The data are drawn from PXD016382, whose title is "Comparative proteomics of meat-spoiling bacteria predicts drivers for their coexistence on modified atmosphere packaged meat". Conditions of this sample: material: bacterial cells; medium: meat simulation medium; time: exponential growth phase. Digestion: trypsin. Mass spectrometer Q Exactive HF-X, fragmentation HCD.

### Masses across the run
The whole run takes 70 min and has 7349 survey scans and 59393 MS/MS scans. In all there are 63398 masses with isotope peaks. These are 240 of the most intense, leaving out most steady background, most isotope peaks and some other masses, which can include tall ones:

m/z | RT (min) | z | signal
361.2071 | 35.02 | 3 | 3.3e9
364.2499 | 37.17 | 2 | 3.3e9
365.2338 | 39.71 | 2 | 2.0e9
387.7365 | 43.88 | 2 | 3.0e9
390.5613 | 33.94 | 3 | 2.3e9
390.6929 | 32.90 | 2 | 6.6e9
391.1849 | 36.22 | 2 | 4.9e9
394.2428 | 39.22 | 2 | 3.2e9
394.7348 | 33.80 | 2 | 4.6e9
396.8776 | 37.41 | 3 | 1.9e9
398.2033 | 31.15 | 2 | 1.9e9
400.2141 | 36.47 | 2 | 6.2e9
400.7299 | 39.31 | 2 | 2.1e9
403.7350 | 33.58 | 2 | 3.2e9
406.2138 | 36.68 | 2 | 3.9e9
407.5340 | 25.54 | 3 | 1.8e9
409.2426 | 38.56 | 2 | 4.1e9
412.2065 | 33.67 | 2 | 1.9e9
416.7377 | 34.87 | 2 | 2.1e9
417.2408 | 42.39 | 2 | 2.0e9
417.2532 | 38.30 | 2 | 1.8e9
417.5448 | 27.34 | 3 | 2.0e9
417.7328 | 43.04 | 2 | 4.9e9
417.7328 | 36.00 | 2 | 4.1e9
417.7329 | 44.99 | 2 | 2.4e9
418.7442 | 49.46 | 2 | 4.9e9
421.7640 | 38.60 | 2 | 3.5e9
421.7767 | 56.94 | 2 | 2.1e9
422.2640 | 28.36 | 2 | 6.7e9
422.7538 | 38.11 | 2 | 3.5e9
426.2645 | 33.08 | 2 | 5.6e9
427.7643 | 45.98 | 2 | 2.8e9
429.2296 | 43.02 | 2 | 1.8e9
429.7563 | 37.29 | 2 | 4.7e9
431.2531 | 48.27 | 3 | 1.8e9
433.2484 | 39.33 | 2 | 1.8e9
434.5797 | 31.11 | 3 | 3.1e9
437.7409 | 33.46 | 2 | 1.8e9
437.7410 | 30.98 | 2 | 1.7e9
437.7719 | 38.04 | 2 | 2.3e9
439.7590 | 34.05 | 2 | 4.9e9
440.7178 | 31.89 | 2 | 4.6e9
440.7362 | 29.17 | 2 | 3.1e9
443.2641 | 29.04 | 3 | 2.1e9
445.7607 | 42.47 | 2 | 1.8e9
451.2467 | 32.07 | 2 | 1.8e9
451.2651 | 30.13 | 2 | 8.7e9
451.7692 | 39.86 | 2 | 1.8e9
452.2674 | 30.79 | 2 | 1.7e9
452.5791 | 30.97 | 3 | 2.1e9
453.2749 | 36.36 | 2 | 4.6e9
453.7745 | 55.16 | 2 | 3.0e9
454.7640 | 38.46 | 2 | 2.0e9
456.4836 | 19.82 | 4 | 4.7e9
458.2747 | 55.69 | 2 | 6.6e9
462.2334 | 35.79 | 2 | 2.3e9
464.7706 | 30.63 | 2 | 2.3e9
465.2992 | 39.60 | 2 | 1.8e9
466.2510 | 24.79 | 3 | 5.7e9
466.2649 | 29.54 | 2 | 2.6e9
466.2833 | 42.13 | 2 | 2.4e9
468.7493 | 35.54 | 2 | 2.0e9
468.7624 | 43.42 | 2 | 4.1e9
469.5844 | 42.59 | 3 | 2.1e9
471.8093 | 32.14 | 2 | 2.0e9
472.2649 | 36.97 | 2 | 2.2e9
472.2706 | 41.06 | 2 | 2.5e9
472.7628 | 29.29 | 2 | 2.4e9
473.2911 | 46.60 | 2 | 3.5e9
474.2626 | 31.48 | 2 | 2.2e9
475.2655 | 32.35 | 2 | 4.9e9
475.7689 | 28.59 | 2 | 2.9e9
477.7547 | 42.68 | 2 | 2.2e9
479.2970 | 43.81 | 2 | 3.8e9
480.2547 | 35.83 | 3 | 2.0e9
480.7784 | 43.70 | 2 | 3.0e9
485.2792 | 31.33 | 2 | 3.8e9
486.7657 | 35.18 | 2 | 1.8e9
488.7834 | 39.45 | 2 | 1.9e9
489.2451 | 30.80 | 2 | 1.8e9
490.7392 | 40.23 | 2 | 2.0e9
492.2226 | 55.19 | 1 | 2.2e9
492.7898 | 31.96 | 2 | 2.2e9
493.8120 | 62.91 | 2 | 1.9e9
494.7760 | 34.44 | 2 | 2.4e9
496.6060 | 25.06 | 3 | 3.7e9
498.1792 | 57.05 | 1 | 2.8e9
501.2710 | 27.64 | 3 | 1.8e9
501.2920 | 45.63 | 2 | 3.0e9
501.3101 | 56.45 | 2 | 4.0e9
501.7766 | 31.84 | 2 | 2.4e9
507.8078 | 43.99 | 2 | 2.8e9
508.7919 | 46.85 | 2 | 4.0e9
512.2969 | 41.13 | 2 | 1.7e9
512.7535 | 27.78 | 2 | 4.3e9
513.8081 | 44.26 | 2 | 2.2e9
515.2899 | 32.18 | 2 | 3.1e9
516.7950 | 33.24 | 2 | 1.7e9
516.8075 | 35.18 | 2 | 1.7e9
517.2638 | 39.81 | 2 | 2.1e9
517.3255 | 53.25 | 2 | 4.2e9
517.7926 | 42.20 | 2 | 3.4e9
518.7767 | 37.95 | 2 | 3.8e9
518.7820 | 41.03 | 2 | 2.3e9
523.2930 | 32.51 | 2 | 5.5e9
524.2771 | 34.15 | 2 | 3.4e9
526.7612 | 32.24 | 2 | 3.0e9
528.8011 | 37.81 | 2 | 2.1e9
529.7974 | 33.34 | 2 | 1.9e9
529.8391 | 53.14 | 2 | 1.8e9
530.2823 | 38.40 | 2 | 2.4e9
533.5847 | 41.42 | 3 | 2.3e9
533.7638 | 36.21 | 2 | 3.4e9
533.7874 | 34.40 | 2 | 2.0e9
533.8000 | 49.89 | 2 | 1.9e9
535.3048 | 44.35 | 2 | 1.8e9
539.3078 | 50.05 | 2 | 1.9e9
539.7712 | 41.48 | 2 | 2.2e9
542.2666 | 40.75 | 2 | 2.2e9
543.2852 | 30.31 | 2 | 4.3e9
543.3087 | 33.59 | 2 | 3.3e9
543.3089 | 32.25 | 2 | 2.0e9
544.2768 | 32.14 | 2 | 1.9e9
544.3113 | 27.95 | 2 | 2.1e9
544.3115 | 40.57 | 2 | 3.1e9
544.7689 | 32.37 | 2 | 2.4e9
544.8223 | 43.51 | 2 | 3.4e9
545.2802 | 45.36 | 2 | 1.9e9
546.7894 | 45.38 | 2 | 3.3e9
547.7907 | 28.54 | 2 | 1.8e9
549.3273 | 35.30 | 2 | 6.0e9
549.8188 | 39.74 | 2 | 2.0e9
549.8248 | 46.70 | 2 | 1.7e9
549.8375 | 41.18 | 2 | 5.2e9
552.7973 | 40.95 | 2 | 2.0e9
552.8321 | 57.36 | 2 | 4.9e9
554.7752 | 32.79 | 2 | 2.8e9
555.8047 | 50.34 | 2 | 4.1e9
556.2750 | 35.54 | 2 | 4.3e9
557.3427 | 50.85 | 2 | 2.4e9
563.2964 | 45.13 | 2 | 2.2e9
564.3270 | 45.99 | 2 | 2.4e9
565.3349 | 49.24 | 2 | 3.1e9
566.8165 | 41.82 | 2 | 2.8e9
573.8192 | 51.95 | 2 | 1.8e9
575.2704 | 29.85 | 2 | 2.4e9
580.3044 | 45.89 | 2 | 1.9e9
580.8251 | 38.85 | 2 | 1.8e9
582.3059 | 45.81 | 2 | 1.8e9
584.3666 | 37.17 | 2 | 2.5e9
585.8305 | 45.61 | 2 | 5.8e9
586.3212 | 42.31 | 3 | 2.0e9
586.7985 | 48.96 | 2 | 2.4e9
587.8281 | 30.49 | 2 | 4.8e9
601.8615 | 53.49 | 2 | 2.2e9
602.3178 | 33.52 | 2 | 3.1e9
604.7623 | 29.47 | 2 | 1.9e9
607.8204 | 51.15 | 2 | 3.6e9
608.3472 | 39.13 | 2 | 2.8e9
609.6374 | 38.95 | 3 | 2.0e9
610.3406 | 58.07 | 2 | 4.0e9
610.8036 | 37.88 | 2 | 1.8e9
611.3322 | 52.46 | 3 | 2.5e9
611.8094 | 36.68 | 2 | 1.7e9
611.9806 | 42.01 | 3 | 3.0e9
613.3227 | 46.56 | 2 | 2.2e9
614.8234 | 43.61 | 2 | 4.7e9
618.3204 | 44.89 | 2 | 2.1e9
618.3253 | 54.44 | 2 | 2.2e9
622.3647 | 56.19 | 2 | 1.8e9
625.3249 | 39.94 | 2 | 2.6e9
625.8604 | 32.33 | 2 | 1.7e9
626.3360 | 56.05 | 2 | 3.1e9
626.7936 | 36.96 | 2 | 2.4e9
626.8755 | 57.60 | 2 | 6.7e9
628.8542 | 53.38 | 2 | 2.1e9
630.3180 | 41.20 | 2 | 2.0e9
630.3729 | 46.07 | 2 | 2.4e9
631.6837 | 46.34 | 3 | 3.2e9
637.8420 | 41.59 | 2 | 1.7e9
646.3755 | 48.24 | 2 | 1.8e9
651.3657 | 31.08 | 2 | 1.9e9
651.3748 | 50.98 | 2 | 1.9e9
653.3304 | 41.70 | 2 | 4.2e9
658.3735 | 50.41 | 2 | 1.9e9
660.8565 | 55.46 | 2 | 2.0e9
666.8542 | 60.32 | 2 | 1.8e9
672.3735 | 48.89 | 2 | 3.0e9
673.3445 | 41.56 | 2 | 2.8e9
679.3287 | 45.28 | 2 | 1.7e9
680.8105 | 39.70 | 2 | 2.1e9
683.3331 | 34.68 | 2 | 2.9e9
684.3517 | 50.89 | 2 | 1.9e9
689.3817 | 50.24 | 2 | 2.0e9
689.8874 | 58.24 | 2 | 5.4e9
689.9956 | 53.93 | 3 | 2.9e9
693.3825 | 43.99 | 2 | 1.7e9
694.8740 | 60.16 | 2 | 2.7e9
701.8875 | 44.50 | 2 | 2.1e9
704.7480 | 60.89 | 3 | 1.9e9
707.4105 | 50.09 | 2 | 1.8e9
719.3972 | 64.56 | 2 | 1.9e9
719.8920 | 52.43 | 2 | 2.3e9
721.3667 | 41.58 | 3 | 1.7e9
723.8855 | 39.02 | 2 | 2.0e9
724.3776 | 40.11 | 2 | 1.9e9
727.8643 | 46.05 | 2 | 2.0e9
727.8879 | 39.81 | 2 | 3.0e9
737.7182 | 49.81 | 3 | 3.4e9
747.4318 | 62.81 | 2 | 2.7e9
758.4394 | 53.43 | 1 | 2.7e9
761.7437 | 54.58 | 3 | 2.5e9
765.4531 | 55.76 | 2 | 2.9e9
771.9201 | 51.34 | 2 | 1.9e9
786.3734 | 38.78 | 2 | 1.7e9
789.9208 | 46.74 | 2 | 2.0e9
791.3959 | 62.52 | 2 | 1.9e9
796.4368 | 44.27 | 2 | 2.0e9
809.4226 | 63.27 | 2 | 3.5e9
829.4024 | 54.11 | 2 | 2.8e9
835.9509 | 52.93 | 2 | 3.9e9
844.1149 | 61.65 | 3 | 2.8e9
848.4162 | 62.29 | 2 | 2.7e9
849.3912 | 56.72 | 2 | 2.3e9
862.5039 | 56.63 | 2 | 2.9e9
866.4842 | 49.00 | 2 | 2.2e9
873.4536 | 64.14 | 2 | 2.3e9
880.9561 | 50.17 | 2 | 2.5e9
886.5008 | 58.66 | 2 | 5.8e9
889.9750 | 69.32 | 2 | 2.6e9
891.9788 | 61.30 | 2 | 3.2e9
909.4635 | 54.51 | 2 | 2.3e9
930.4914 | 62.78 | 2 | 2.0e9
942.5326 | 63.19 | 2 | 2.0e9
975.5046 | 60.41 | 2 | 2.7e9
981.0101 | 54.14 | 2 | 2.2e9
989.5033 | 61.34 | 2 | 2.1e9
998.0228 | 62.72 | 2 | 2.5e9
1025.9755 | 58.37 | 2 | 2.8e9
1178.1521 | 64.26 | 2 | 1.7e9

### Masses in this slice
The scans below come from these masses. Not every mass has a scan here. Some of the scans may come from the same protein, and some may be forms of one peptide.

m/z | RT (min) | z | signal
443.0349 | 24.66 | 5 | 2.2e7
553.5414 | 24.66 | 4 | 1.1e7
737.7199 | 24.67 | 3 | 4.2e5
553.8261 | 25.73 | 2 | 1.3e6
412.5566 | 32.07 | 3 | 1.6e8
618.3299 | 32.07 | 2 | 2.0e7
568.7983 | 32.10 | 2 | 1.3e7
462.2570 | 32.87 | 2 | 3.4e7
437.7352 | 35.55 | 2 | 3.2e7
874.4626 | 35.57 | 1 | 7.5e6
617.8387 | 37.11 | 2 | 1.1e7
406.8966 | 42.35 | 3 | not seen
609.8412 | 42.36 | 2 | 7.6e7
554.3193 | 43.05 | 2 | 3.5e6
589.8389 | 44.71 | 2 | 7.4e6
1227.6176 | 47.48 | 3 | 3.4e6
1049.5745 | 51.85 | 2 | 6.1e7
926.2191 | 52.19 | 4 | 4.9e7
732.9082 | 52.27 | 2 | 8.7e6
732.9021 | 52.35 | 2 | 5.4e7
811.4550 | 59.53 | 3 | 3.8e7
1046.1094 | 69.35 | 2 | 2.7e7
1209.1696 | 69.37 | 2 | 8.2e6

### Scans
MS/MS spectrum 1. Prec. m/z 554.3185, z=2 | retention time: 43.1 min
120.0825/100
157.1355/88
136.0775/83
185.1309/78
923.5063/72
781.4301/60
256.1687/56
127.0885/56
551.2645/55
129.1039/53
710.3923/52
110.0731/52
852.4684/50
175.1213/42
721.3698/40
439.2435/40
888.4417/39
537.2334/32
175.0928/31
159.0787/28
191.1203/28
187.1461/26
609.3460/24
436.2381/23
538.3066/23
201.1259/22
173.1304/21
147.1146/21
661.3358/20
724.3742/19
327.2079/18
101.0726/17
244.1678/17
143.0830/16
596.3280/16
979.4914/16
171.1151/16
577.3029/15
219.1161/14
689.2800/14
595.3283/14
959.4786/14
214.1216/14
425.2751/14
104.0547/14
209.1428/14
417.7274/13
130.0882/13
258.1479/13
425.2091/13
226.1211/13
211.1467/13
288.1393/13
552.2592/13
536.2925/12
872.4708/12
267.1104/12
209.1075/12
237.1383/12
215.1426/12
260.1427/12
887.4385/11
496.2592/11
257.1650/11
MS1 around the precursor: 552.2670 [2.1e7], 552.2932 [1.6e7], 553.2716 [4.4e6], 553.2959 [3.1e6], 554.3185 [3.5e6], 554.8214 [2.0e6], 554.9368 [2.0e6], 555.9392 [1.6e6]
Peptide: ALAAATALSYR, 99%
From: DUF3042 family protein (C122C_1994, A0A9Q3SXZ2)
Peak labels:
* 136.0775 = Y immonium
* 157.1355 = a2
* 175.1213 = y1
* 185.1309 = b2
* 214.1216 = internal-AAA
* 256.1687 = b3
* 327.2079 = b4
* 538.3066 = y4
* 609.3460 = y5
* 710.3923 = y6
* 781.4301 = y7
* 852.4684 = y8
* 923.5063 = y9

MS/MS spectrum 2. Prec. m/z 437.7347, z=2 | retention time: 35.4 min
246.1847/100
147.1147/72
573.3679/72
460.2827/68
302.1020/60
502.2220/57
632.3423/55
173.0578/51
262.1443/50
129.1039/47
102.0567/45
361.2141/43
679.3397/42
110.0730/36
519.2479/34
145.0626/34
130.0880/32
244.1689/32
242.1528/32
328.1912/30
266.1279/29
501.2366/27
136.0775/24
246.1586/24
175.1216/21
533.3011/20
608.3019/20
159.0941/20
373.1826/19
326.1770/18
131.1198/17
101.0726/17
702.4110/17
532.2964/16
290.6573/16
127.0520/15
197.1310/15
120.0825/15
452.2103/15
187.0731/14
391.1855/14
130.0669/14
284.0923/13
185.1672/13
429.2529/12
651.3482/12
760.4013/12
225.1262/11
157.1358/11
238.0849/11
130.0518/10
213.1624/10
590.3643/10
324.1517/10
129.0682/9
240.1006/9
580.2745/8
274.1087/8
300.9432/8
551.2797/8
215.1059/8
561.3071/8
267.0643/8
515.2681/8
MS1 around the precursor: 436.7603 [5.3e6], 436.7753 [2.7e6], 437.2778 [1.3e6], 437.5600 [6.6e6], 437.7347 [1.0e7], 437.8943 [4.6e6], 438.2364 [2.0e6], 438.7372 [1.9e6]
Peptide: DGEIVDVK, 99%
From: DEAD-box ATP-dependent RNA helicase CshB (cshB, A0A9Q3T054)
Peak labels:
* 102.0567 = E immonium
* 129.1039 = y1-H2O
* 130.0880 = y1-NH3
* 145.0626 = a2
* 147.1147 = y1
* 173.0578 = b2
* 246.1847 = y2
* 274.1087 = a3
* 284.0923 = b3-H2O
* 302.1020 = b3
* 328.1912 = internal-IVD
* 361.2141 = y3
* 460.2827 = y4
* 573.3679 = y5
* 702.4110 = y6
Likely co-fragmented peptide: GAHWVGAIQEDK [z=3] - b2 129.0682, y2 262.1443, b3 266.1279, y3 391.1855, b4 452.2103, y4 519.2479, b5 551.2797, b6 608.3019, b7 679.3397

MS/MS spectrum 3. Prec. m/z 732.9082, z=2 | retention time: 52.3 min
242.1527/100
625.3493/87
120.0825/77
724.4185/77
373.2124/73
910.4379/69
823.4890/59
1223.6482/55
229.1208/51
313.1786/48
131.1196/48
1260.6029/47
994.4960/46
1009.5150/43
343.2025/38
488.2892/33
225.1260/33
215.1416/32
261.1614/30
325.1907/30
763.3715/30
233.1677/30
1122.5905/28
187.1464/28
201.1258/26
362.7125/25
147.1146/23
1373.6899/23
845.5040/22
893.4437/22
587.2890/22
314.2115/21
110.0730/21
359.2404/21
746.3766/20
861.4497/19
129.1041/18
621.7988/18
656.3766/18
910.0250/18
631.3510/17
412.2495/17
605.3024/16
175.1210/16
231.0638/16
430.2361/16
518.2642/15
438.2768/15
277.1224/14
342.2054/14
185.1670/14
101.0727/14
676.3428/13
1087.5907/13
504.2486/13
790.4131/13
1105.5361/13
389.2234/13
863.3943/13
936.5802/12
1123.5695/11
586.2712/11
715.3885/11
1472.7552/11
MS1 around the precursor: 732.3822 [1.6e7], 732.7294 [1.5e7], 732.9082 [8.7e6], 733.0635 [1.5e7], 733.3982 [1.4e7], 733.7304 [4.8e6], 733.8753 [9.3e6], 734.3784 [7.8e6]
Peptide: LQTLVFSATMPEK, 90%
From: DEAD-box ATP-dependent RNA helicase CshB (cshB, A0A9Q3T054)
Peak labels:
* 101.0727 = Q immonium
* 120.0825 = F immonium
* 129.1041 = y1-H2O
* 147.1146 = y1
* 225.1260 = b2-NH3
* 242.1527 = b2
* 314.2115 = internal-TLV
* 325.1907 = b3-H2O
* 343.2025 = b3
* 373.2124 = y3
* 438.2768 = b4-H2O
* 504.2486 = y4
* 587.2890 = y5-H2O
* 605.3024 = y5
* 676.3428 = y6
* 763.3715 = y7
* 910.4379 = y8
* 1009.5150 = y9
* 1122.5905 = y10
* 1223.6482 = y11
Likely co-fragmented peptide: IDLQTFDLEQNK [z=2] - b2 229.1208, b3 342.2054, y4 518.2642, y5 631.3510, y6 746.3766, y7 893.4437, y8 994.4960

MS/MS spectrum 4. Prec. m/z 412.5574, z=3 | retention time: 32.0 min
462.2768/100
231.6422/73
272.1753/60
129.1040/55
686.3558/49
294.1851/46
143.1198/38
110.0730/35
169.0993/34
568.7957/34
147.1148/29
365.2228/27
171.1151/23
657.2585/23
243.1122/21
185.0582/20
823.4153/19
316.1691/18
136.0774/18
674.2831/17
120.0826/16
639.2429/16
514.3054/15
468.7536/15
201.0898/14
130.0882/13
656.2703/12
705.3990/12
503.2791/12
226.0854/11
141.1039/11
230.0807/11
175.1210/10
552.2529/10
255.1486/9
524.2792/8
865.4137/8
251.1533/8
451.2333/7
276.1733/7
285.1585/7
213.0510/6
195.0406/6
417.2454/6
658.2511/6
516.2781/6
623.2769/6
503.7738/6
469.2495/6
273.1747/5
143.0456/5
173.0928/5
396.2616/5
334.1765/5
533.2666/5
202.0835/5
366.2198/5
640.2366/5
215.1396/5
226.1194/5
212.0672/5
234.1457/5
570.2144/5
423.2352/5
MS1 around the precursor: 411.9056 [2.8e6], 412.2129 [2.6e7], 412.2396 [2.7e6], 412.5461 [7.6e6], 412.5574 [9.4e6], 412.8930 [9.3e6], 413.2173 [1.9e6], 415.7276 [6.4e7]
Peptide: VAEIHGDIEPR, 99%
From: DEAD-box ATP-dependent RNA helicase CshB (cshB, A0A9Q3T054)
Peak labels:
* 110.0730 = H immonium
* 143.1198 = a2
* 171.1151 = b2
* 175.1210 = y1
* 255.1486 = y2-NH3
* 272.1753 = y2
* 451.2333 = internal-AEIH
* 468.7536 = y8^2+
* 514.3054 = y4
* 568.7957 = y10^2+
* 686.3558 = y6
* 823.4153 = y7

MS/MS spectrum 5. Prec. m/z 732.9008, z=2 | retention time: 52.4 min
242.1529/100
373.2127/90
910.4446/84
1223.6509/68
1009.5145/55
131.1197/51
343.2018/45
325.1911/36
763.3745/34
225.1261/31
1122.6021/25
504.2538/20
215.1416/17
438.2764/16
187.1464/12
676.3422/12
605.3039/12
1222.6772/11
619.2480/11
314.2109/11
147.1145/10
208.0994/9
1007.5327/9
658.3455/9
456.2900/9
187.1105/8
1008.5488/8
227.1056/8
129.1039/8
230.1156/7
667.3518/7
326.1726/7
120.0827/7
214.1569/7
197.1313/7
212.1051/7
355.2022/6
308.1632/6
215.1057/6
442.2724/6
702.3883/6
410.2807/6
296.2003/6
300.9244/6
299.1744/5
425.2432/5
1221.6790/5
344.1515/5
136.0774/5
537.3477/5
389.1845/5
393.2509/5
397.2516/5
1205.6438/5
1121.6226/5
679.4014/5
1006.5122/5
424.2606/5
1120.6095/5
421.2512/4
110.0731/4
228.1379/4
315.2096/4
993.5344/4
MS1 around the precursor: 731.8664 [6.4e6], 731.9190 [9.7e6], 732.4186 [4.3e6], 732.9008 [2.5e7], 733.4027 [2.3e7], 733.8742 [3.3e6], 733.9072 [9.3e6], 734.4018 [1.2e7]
The same precursor as scan 3 and at about the same time. Recurring here: scan 3's y4, y5, y6, y7, y8, y9, y10 and y11.
Peptide: LQTLVFSATMPEK, 99%
From: DEAD-box ATP-dependent RNA helicase CshB (cshB, A0A9Q3T054)
Peak labels:
* 120.0827 = F immonium
* 129.1039 = y1-H2O
* 147.1145 = y1
* 187.1464 = internal-TL-CO
* 197.1313 = internal-TL-H2O
* 212.1051 = internal-QT-H2O
* 214.1569 = a2
* 215.1416 = internal-TL
* 225.1261 = b2-NH3
* 227.1056 = internal-PE
* 230.1156 = internal-QT
* 242.1529 = b2
* 296.2003 = internal-TLV-H2O
* 314.2109 = internal-TLV
* 315.2096 = a3
* 325.1911 = b3-H2O
* 326.1726 = b3-NH3
* 343.2018 = b3
* 355.2022 = y3-H2O
* 373.2127 = y3
* 438.2764 = b4-H2O
* 442.2724 = internal-QTLV
* 456.2900 = b4
* 504.2538 = y4
* 537.3477 = b5-H2O
* 605.3039 = y5
* 667.3518 = y12-H2O^2+
* 676.3422 = y6
* 763.3745 = y7
* 910.4446 = y8
* 1009.5145 = y9
* 1122.6021 = y10
* 1205.6438 = y11-H2O
* 1223.6509 = y11

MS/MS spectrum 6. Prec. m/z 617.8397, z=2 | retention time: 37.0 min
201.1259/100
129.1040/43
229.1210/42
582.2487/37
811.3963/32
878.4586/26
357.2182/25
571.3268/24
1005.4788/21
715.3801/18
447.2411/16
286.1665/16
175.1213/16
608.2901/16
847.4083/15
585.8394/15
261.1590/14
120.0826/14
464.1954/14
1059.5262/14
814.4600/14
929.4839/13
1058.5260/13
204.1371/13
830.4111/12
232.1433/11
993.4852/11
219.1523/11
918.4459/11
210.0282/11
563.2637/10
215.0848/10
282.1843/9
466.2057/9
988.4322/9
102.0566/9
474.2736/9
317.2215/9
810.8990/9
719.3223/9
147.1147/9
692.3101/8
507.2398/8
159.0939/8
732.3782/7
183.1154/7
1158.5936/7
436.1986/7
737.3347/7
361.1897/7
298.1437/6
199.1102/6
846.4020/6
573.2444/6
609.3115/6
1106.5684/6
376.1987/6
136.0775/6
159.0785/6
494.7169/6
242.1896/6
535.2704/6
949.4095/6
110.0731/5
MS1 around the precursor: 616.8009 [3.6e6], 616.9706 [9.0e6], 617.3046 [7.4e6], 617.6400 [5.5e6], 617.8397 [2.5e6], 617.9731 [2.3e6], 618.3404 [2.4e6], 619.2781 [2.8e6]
Peptide: KLDPTMVGM[+15.9949]VK, 55%; alternatively KLDPTM[+15.9949]VGMVK, 35%
From: DEAD-box ATP-dependent RNA helicase CshB (cshB, A0A9Q3T054)
Peak labels for the first candidate:
* 129.1040 = y1-H2O
* 147.1147 = y1
* 242.1896 = b2
* 357.2182 = b3
* 376.1987 = y3-NH3
* 585.8394 = parent-CH4SO^2+
* 814.4600 = y8-CH4SO
* 878.4586 = y8
* 993.4852 = y9
* 1106.5684 = y10
Likely co-fragmented peptide: VEPNDHVEVDGSPIEGR [z=3] - y1 175.1213, b2 229.1210, y2 232.1433, y3 361.1897, y4 474.2736, y5 571.3268, b6 692.3101, y7 715.3801, y8 830.4111, y9 929.4839, y10 1058.5260

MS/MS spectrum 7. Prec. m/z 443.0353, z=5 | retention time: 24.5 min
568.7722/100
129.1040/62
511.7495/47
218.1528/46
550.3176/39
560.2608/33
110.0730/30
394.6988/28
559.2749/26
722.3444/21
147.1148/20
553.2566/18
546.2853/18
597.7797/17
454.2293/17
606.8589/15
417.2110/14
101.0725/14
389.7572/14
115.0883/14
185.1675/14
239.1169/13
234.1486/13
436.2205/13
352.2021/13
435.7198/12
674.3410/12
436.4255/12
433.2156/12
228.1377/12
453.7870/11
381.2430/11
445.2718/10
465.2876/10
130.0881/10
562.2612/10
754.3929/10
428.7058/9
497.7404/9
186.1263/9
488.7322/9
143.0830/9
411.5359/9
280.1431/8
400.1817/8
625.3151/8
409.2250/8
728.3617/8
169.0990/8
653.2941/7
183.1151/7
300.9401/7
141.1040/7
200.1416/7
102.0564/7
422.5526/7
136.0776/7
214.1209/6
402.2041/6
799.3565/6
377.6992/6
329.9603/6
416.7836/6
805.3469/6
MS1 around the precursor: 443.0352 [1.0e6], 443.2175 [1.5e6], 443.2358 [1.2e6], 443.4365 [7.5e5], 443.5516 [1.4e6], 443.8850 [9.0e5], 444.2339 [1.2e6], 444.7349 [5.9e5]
Peptide: HTIIKPAQQAEEHHEEVSK, 99%
From: DUF3042 family protein (C122C_1994, A0A9Q3SXZ2)
Peak labels:
* 101.0725 = Q immonium
* 102.0564 = E immonium
* 110.0730 = H immonium
* 129.1040 = y1-H2O
* 130.0881 = y1-NH3
* 147.1148 = y1
* 234.1486 = y2
* 239.1169 = b2
* 352.2021 = b3
* 381.2430 = b7^2+
* 433.2156 = y7^2+
* 445.2718 = b8^2+
* 465.2876 = b4
* 488.7322 = y8-H2O^2+
* 497.7404 = y8^2+
* 553.2566 = y9-H2O^2+
* 562.2612 = y9^2+
* 597.7797 = y10^2+
* 653.2941 = y11-NH3^2+
* 728.3617 = y6

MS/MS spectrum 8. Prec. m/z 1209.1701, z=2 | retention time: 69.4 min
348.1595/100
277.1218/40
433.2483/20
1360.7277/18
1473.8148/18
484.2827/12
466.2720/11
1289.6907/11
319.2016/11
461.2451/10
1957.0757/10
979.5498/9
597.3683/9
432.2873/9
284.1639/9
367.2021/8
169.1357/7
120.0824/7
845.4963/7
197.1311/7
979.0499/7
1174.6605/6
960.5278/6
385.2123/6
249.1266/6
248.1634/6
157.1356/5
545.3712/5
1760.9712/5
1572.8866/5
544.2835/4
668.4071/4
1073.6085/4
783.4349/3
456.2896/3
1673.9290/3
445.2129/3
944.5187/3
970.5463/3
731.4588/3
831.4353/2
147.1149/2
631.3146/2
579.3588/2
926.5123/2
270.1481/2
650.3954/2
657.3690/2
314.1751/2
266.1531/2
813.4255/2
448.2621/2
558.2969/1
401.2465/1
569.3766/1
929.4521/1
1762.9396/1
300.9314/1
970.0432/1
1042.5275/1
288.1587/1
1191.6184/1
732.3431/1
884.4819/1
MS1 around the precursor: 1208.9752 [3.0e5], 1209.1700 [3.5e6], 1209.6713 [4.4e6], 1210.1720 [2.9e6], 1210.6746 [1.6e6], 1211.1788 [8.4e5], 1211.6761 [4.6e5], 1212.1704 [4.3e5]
Peptide: FEAIPVSTVIADTIDNWLLATK, 99%
From: DEAD-box ATP-dependent RNA helicase CshB (cshB, A0A9Q3T054)
Peak labels:
* 120.0824 = F immonium
* 147.1149 = y1
* 169.1357 = internal-PV-CO
* 197.1311 = internal-PV
* 248.1634 = y2
* 249.1266 = a2
* 266.1531 = internal-PVS-H2O
* 270.1481 = internal-VST-H2O
* 277.1218 = b2
* 284.1639 = internal-PVS
* 288.1587 = internal-VST
* 314.1751 = internal-EAI
* 319.2016 = y3
* 348.1595 = b3
* 385.2123 = internal-PVST
* 401.2465 = internal-STVI
* 432.2873 = y4
* 433.2483 = a4
* 461.2451 = b4
* 484.2827 = internal-PVSTV
* 545.3712 = y5
* 558.2969 = b5
* 597.3683 = internal-PVSTVI
* 657.3690 = b6
* 731.4588 = y6
* 845.4963 = y7
* 926.5123 = b9-H2O
* 944.5187 = b9
* 960.5278 = y8
* 970.0432 = y18-H2O^2+
* 970.5463 = y18-H2O^2+ M+1
* 979.0499 = y18^2+
* 979.5498 = y18^2+ M+1
* 1073.6085 = y9
* 1174.6605 = y10
* 1289.6907 = y11
* 1360.7277 = y12
* 1473.8148 = y13
* 1572.8866 = y14
* 1673.9290 = y15
* 1760.9712 = y16
* 1957.0757 = y18

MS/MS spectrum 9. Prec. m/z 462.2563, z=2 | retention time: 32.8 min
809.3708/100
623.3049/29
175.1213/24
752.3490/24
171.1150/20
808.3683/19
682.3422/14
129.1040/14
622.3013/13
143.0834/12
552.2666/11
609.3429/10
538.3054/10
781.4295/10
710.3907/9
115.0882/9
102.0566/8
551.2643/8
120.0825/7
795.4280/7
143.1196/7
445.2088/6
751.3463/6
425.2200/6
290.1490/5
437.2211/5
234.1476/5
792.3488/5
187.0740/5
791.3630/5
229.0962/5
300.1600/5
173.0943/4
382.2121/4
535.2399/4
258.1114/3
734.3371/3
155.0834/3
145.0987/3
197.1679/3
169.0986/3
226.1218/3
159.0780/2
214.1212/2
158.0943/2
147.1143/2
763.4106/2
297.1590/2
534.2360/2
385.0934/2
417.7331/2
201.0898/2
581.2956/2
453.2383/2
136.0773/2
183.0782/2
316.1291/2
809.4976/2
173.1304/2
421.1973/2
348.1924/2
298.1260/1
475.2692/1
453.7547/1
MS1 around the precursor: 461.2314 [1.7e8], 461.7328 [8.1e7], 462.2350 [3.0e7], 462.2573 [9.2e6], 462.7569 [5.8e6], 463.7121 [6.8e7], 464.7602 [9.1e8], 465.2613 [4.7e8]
Compared with scan 1, this peptide measures about 184.12 Da lighter. Shared peaks include scan 1's y1, y4, y5, y6 and y7. Moved by the same mass: scan 1's b4 to 143.0834 (b2 here).
Peptide: AAATALSYR, 99%
From: DUF3042 family protein (C122C_1994, A0A9Q3SXZ2)
Peak labels:
* 115.0882 = a2
* 136.0773 = Y immonium
* 143.0834 = b2
* 158.0943 = y1-NH3
* 175.1213 = y1
* 214.1212 = b3
* 297.1590 = b4-H2O
* 382.2121 = y7-H2O^2+
* 417.7331 = y8-H2O^2+
* 425.2200 = y3
* 538.3054 = y4
* 609.3429 = y5
* 710.3907 = y6
* 781.4295 = y7

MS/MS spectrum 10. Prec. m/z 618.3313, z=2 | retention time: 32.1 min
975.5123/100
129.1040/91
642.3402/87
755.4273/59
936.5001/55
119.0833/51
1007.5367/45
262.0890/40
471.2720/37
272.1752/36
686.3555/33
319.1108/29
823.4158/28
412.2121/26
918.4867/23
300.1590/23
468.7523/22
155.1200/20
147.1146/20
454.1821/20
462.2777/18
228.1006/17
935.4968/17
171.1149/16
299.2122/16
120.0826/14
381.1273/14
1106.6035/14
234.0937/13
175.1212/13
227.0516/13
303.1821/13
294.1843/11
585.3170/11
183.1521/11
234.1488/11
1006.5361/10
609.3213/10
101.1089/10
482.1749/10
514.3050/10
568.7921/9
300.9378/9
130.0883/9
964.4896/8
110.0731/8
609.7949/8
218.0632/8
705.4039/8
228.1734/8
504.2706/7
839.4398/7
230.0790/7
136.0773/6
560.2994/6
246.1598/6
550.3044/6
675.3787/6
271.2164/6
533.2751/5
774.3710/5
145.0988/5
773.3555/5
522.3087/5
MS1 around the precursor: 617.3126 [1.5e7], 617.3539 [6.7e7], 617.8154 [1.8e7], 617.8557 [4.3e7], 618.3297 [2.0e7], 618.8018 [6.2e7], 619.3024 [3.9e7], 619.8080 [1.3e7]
The same neutral mass as scan 4, at another charge and at about the same time. The peaks in common include that scan's b2, y1, y2, y4, y6, y7, y8^2+ and y10^2+.
Peptide: VAEIHGDIEPR, 99%
From: DEAD-box ATP-dependent RNA helicase CshB (cshB, A0A9Q3T054)
Peak labels:
* 110.0731 = H immonium
* 171.1149 = b2
* 175.1212 = y1
* 272.1752 = y2
* 300.1590 = b3
* 412.2121 = y7^2+
* 468.7523 = y8^2+
* 514.3050 = y4
* 522.3087 = a5
* 533.2751 = y9^2+
* 550.3044 = b5
* 568.7921 = y10^2+
* 609.3213 = parent-H2O^2+
* 686.3555 = y6
* 823.4158 = y7
* 918.4867 = y8-H2O
* 936.5001 = y8
* 964.4896 = b9

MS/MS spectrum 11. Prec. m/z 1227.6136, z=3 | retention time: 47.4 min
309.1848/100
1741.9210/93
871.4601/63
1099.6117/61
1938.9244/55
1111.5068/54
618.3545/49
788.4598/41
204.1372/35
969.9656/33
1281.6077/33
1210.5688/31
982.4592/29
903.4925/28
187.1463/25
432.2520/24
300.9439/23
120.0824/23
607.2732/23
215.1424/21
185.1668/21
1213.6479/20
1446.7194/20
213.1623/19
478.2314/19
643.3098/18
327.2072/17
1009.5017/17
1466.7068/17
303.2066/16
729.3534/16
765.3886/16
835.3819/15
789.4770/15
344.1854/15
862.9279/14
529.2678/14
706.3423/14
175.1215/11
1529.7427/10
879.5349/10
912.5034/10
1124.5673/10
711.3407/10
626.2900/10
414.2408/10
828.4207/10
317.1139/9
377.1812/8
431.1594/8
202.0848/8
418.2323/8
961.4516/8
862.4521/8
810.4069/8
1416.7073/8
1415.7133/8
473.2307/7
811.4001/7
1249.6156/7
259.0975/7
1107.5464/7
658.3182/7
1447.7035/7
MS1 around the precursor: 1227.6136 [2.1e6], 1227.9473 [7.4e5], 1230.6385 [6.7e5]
Peptide: unknown

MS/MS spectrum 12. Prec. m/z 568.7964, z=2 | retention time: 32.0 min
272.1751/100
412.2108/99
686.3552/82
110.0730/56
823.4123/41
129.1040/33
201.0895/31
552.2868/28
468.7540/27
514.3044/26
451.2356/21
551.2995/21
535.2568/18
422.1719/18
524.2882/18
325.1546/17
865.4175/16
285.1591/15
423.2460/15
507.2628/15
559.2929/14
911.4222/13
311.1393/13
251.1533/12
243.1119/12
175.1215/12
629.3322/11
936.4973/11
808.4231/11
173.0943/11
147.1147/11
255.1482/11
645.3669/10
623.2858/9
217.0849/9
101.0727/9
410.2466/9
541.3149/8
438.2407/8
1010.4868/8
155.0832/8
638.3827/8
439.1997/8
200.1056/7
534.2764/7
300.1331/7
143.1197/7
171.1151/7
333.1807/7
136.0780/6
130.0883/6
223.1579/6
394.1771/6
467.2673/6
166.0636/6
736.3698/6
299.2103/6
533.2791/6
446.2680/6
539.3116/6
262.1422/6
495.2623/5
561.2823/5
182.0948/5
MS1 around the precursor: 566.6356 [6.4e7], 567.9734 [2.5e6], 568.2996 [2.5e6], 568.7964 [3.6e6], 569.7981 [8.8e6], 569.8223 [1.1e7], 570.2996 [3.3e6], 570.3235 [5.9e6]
Against scan 10, the neutral mass is about 99.07 Da lighter. Recurring here: scan 10's y2, y4, y6, y7, y7^2+, y8, y8^2+ and y9^2+. Moved by the same mass: that scan's b3 to 201.0895 (b2 here), b5 to 451.2356 (b4 here), b9 to 865.4175 (b8 here).
Peptide: AEIHGDIEPR, 99%
From: DEAD-box ATP-dependent RNA helicase CshB (cshB, A0A9Q3T054)
Peak labels:
* 110.0730 = H immonium
* 173.0943 = a2
* 175.1215 = y1
* 201.0895 = b2
* 223.1579 = internal-IH-CO
* 251.1533 = internal-IH
* 255.1482 = y2-NH3
* 272.1751 = y2
* 412.2108 = y7^2+
* 451.2356 = b4
* 468.7540 = y8^2+
* 514.3044 = y4
* 533.2791 = y9^2+
* 623.2858 = b6
* 629.3322 = y5
* 686.3552 = y6
* 736.3698 = b7
* 823.4123 = y7
* 865.4175 = b8
* 936.4973 = y8

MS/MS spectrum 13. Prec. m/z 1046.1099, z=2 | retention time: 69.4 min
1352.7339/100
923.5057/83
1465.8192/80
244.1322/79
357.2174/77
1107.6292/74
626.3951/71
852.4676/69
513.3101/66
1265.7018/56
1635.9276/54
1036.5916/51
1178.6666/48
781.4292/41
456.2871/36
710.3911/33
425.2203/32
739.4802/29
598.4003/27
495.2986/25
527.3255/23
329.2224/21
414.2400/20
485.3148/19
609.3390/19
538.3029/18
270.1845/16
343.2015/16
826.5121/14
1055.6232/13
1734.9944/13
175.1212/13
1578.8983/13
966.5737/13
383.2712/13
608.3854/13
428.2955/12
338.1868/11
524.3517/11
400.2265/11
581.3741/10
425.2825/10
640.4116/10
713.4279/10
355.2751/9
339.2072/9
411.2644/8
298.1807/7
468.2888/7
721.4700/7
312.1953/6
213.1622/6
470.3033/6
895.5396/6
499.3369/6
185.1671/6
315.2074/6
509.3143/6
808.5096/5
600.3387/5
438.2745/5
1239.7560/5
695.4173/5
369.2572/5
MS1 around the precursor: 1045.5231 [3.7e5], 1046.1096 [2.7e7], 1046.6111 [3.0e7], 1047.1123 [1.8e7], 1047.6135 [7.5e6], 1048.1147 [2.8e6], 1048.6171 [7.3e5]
Against scan 1, this peptide measures about 983.58 Da heavier. Shared peaks include scan 1's y1, y4, y5, y6, y7, y8 and y9. Moved by the same mass: that scan's b3 to 1239.7560 (b14 here).
Peptide: SGVIVGILSSAALAAATALSYR, 99%
From: DUF3042 family protein (C122C_1994, A0A9Q3SXZ2)
Peak labels:
* 175.1212 = y1
* 185.1671 = internal-VI-CO
* 213.1622 = internal-VI
* 244.1322 = b3
* 270.1845 = internal-GVI
* 329.2224 = a4
* 338.1868 = y2
* 339.2072 = b4-H2O
* 343.2015 = internal-SAAL
* 357.2174 = b4
* 369.2572 = internal-GVIV
* 383.2712 = internal-IVGI
* 425.2203 = y3
* 428.2955 = a5
* 438.2745 = b5-H2O
* 456.2871 = b5
* 485.3148 = a6
* 495.2986 = b6-H2O
* 513.3101 = b6
* 538.3029 = y4
* 598.4003 = a7
* 608.3854 = b7-H2O
* 609.3390 = y5
* 626.3951 = b7
* 710.3911 = y6
* 721.4700 = b8-H2O
* 739.4802 = b8
* 781.4292 = y7
* 808.5096 = b9-H2O
* 826.5121 = b9
* 852.4676 = y8
* 895.5396 = b10-H2O
* 923.5057 = y9
* 966.5737 = b11-H2O
* 1036.5916 = y10
* 1055.6232 = b12
* 1107.6292 = y11
* 1178.6666 = y12
* 1239.7560 = b14
* 1265.7018 = y13
* 1352.7339 = y14
* 1465.8192 = y15
* 1578.8983 = y16
* 1635.9276 = y17
* 1734.9944 = y18

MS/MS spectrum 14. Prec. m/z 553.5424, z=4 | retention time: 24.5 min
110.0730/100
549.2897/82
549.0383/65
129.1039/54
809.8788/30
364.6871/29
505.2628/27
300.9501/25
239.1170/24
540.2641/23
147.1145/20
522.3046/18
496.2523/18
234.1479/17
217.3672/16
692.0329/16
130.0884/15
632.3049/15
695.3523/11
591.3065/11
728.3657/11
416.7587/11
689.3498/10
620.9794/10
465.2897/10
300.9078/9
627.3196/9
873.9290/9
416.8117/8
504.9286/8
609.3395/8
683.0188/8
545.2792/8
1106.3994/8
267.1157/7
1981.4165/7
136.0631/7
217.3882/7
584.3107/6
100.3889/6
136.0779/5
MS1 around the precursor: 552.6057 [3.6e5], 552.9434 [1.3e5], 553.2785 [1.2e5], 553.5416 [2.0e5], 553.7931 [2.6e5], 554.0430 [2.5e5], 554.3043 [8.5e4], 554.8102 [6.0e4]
The same neutral mass as scan 7, in a different charge state and at about the same time. Recurring here: scan 7's b2, b4, y1, y2 and y6.
Peptide: HTIIKPAQQAEEHHEEVSK, 99%
From: DUF3042 family protein (C122C_1994, A0A9Q3SXZ2)
Peak labels:
* 110.0730 = H immonium
* 129.1039 = y1-H2O
* 130.0884 = y1-NH3
* 147.1145 = y1
* 234.1479 = y2
* 239.1170 = b2
* 364.6871 = y6^2+
* 465.2897 = b4
* 540.2641 = y14^3+
* 549.0383 = parent-H2O^4+
* 549.2897 = parent-NH3^4+
* 591.3065 = y5
* 609.3395 = b11^2+
* 692.0329 = y18^3+
* 728.3657 = y6
* 809.8788 = y14^2+
* 873.9290 = y15^2+

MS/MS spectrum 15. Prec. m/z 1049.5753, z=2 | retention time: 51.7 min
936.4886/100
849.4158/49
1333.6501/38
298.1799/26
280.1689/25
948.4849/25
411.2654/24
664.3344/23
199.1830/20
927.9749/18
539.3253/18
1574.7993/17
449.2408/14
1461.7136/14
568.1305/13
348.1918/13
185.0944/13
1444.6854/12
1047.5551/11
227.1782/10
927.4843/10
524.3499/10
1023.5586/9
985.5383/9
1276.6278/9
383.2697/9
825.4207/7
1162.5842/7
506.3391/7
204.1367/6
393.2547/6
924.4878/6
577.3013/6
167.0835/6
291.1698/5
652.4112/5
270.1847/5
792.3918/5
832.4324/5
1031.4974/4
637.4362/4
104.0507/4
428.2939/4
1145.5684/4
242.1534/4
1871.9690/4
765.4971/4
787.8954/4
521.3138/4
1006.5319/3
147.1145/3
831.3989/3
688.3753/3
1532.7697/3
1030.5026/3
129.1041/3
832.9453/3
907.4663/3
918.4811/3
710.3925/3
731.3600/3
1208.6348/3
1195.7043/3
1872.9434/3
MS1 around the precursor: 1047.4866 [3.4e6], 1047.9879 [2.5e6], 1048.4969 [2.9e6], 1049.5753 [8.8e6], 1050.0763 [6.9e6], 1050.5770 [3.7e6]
Peptide: LIPSILQGNDVVGQSQTGSGK, 99%
From: DEAD-box ATP-dependent RNA helicase CshB (cshB, A0A9Q3T054)
Peak labels:
* 129.1041 = y1-H2O
* 147.1145 = y1
* 167.0835 = internal-PS-H2O
* 185.0944 = internal-PS
* 199.1830 = a2
* 204.1367 = y2
* 227.1782 = b2
* 242.1534 = internal-LQ
* 280.1689 = internal-IPS-H2O
* 291.1698 = y3
* 298.1799 = internal-IPS
* 348.1918 = y4
* 383.2697 = a4
* 393.2547 = b4-H2O
* 411.2654 = b4
* 449.2408 = y5
* 506.3391 = b5-H2O
* 524.3499 = b5
* 539.3253 = internal-PSILQ
* 577.3013 = y6
* 637.4362 = b6
* 664.3344 = y7
* 731.3600 = y15^2+
* 765.4971 = b7
* 787.8954 = y16^2+
* 792.3918 = y8
* 831.3989 = y9-H2O
* 849.4158 = y9
* 927.4843 = y19-H2O^2+
* 927.9749 = y19-NH3^2+
* 936.4886 = y19^2+
* 948.4849 = y10
* 1047.5551 = y11
* 1162.5842 = y12
* 1276.6278 = y13
* 1333.6501 = y14
* 1444.6854 = y15-NH3
* 1461.7136 = y15
* 1574.7993 = y16
* 1871.9690 = y19

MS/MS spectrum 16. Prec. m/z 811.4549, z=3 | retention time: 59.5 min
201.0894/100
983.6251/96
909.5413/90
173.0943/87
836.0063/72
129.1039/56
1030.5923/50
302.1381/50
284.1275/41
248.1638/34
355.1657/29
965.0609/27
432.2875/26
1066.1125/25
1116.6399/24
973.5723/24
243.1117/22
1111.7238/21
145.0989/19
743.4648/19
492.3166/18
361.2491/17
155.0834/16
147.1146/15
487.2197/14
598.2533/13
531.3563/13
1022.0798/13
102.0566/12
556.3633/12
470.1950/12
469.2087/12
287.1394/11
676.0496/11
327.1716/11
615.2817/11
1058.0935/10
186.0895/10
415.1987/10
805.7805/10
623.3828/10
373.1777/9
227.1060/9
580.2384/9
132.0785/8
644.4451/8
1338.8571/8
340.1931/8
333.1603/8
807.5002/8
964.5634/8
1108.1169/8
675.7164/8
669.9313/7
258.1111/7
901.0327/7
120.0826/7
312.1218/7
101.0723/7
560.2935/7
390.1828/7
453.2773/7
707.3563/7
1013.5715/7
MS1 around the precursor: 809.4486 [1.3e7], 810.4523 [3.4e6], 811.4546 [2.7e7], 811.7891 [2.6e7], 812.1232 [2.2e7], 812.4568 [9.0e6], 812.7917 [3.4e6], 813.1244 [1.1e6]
Peptide: AETANQFGQFNLKPEIIVALTK, 99%
From: DEAD-box ATP-dependent RNA helicase CshB (cshB, A0A9Q3T054)
Peak labels:
* 101.0723 = Q immonium
* 102.0566 = E immonium
* 120.0826 = F immonium
* 129.1039 = y1-H2O
* 147.1146 = y1
* 173.0943 = a2
* 186.0895 = internal-AN
* 201.0894 = b2
* 227.1060 = internal-PE
* 243.1117 = internal-NQ
* 248.1638 = y2
* 284.1275 = b3-H2O
* 287.1394 = internal-TAN
* 302.1381 = b3
* 333.1603 = internal-QFG
* 340.1931 = internal-PEI
* 355.1657 = b4-H2O
* 361.2491 = y3
* 373.1777 = b4
* 390.1828 = internal-NQF
* 415.1987 = internal-TANQ
* 432.2875 = y4
* 453.2773 = internal-PEII
* 469.2087 = b5-H2O
* 470.1950 = b5-NH3
* 487.2197 = b5
* 492.3166 = y9^2+
* 531.3563 = y5
* 556.3633 = y10^2+
* 598.2533 = b6-NH3
* 615.2817 = b6
* 623.3828 = internal-PEIIVA
* 644.4451 = y6
* 669.9313 = y12^2+
* 743.4648 = y13^2+
* 805.7805 = parent-NH3^3+
* 807.5002 = y14^2+
* 836.0063 = y15^2+
* 901.0327 = y16-NH3^2+
* 909.5413 = y16^2+
* 964.5634 = y17-H2O^2+
* 965.0609 = y17-NH3^2+
* 973.5723 = y17^2+
* 983.6251 = y9
* 1022.0798 = y18-NH3^2+
* 1030.5923 = y18^2+
* 1066.1125 = y19^2+
* 1108.1169 = y20-NH3^2+
* 1111.7238 = y10
* 1116.6399 = y20^2+
* 1338.8571 = y12

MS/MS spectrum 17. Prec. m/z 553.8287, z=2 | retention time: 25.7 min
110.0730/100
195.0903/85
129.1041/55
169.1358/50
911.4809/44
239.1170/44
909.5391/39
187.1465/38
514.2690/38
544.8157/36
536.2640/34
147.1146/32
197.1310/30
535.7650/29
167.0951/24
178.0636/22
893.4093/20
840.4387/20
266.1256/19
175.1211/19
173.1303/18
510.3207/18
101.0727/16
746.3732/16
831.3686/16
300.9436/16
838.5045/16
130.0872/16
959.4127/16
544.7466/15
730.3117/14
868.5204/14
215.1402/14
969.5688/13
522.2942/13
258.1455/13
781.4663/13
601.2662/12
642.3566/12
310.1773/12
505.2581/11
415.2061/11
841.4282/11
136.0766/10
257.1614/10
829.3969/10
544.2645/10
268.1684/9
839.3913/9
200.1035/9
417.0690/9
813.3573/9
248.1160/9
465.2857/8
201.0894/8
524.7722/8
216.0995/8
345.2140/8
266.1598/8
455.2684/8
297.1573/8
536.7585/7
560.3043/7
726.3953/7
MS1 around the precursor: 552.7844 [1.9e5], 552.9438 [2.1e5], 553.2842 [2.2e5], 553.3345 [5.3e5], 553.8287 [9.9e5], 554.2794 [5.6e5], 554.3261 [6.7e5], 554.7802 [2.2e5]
Peptide: HTIIKPAQQA, 35%
From: DUF3042 family protein (C122C_1994, A0A9Q3SXZ2), if the peptide is right
Peak labels:
* 101.0727 = Q immonium
* 110.0730 = H immonium
* 200.1035 = y2-H2O
* 201.0894 = y2-NH3
* 239.1170 = b2
* 297.1573 = internal-PAQ
* 465.2857 = b4
* 514.2690 = y5
* 544.8157 = parent-H2O^2+
* 642.3566 = y6
* 868.5204 = y8
* 969.5688 = y9

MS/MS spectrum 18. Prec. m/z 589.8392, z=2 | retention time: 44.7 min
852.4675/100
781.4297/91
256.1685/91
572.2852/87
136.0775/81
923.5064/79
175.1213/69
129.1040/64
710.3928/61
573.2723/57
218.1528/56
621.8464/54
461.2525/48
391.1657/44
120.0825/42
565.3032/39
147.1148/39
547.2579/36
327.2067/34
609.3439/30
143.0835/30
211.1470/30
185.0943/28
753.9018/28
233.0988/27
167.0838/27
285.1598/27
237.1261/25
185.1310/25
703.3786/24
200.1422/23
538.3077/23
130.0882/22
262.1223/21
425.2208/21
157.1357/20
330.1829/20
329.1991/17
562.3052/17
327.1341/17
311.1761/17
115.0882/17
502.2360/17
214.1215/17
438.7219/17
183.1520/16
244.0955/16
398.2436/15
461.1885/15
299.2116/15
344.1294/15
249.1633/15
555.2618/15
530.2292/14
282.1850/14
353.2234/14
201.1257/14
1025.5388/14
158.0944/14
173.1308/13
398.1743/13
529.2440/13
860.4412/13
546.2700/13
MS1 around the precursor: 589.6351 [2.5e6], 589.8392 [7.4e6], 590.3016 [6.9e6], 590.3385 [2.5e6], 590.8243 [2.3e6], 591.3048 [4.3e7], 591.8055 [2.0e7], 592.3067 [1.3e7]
Relative to scan 1, the neutral mass is about 71.04 Da heavier. The peaks in common include that scan's y1, y4, y5, y6, y7, y8 and y9. Moved by the same mass: that scan's b2 to 256.1685 (b3 here), b3 to 327.2067 (b4 here), b4 to 398.2436 (b5 here).
Peptide: AALAAATALSYR, 99%
From: DUF3042 family protein (C122C_1994, A0A9Q3SXZ2)
Peak labels:
* 115.0882 = a2
* 136.0775 = Y immonium
* 143.0835 = b2
* 158.0944 = y1-NH3
* 175.1213 = y1
* 214.1215 = internal-AAA
* 256.1685 = b3
* 299.2116 = a4
* 327.2067 = b4
* 398.2436 = b5
* 425.2208 = y3
* 538.3077 = y4
* 609.3439 = y5
* 710.3928 = y6
* 781.4297 = y7
* 852.4675 = y8
* 923.5064 = y9

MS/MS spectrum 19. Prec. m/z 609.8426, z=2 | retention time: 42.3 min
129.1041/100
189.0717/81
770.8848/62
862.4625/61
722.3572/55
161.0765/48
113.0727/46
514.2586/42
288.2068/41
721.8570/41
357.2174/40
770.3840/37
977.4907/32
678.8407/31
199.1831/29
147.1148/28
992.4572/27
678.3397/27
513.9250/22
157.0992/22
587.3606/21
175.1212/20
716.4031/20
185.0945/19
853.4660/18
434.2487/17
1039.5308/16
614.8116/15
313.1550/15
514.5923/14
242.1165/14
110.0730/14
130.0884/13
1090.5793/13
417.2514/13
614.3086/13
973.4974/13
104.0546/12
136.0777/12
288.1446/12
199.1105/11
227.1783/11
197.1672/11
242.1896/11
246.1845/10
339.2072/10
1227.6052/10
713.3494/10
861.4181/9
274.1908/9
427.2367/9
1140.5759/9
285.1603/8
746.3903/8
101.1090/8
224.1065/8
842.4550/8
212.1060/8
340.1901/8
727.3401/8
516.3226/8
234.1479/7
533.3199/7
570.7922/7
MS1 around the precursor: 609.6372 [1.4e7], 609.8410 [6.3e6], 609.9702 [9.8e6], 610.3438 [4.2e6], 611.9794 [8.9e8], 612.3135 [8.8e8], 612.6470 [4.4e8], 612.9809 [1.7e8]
Peptide: KLDPTMVGMVK, 99%
From: DEAD-box ATP-dependent RNA helicase CshB (cshB, A0A9Q3T054)
Peak labels:
* 101.1090 = a1
* 104.0546 = M immonium
* 129.1041 = y1-H2O
* 130.0884 = y1-NH3
* 147.1148 = y1
* 242.1896 = b2
* 246.1845 = y2
* 339.2072 = b3-H2O
* 340.1901 = b3-NH3
* 357.2174 = b3
* 434.2487 = y4
* 533.3199 = y5
* 842.4550 = b8
* 862.4625 = y8
* 973.4974 = b9
* 977.4907 = y9
* 1090.5793 = y10
Likely co-fragmented peptide: GMVPSGASTGEHEAVELR [z=3] - y1 175.1212, b2 189.0717, y2 288.2068, y3 417.2514, y4 516.3226, y5 587.3606, y6 716.4031, y7 853.4660, y9 1039.5308, y10 1140.5759, y11 1227.6052

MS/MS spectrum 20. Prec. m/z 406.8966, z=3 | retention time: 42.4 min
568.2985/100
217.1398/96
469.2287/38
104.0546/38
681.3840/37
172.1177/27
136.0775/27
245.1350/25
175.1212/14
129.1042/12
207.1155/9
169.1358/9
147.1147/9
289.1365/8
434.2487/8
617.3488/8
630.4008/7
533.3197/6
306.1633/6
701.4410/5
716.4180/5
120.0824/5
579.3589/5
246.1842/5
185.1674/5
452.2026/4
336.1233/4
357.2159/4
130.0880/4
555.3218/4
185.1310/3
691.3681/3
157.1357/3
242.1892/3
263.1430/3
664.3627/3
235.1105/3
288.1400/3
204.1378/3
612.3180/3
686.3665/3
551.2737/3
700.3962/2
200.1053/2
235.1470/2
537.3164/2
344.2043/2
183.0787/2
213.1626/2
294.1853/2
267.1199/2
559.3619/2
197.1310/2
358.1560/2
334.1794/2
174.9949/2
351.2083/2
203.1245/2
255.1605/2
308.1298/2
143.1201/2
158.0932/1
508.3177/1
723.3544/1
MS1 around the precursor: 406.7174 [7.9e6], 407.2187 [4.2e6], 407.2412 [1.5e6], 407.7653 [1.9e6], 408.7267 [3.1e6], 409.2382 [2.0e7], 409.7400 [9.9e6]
The same neutral mass as scan 19, at another charge and at about the same time. Recurring here: that scan's b2, b3, y1, y2, y4 and y5.
Peptide: KLDPTMVGMVK, 90%
From: DEAD-box ATP-dependent RNA helicase CshB (cshB, A0A9Q3T054)
Peak labels:
* 104.0546 = M immonium
* 129.1042 = y1-H2O
* 130.0880 = y1-NH3
* 147.1147 = y1
* 242.1892 = b2
* 246.1842 = y2
* 357.2159 = b3
* 434.2487 = y4
* 533.3197 = y5
* 537.3164 = b5-H2O
* 555.3218 = b5
* 664.3627 = y6
* 686.3665 = b6

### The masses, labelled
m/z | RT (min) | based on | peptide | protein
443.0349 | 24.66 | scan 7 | HTIIKPAQQAEEHHEEVSK | DUF3042 family protein (A0A9Q3SXZ2)
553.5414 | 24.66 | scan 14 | HTIIKPAQQAEEHHEEVSK | DUF3042 family protein (A0A9Q3SXZ2)
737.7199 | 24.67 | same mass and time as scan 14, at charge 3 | HTIIKPAQQAEEHHEEVSK | DUF3042 family protein (A0A9Q3SXZ2)
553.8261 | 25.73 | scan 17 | HTIIKPAQQA (only a guess) | DUF3042 family protein (A0A9Q3SXZ2), if the peptide is right
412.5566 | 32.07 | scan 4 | VAEIHGDIEPR | cshB
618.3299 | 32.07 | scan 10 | VAEIHGDIEPR | cshB
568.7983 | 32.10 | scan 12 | AEIHGDIEPR | cshB
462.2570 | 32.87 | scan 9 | AAATALSYR | DUF3042 family protein (A0A9Q3SXZ2)
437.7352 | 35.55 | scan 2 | DGEIVDVK | cshB
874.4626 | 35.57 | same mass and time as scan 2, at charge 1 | DGEIVDVK | cshB
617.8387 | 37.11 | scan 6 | KLDPTMVGM[+15.9949]VK (site uncertain) | cshB
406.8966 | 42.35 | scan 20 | KLDPTMVGMVK | cshB
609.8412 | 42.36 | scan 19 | KLDPTMVGMVK | cshB
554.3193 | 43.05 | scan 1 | ALAAATALSYR | DUF3042 family protein (A0A9Q3SXZ2)
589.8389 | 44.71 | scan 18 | AALAAATALSYR | DUF3042 family protein (A0A9Q3SXZ2)
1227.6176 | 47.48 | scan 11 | unlabelled | -
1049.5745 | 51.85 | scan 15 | LIPSILQGNDVVGQSQTGSGK | cshB
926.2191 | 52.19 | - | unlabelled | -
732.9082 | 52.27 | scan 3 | LQTLVFSATMPEK | cshB
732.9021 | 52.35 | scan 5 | LQTLVFSATMPEK | cshB
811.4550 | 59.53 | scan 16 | AETANQFGQFNLKPEIIVALTK | cshB
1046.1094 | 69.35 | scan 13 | SGVIVGILSSAALAAATALSYR | DUF3042 family protein (A0A9Q3SXZ2)
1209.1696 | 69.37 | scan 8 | FEAIPVSTVIADTIDNWLLATK | cshB

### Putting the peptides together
- Scans 1, 7, 9, 13, 14 and 18: 5 peptides of DUF3042 family protein (C122C_1994, A0A9Q3SXZ2). These scans cover residues 6-46 of its 60 residues. Scan 17 may belong here too.
- Scans 2, 3, 4, 5, 6, 8, 10, 12, 15, 16, 19 and 20: 8 peptides of DEAD-box ATP-dependent RNA helicase CshB (cshB, A0A9Q3T054). These scans cover residues 2-23, 36-56, 183-195, 209-230, 274-284, 376-383 and 397-407 of its 454 residues.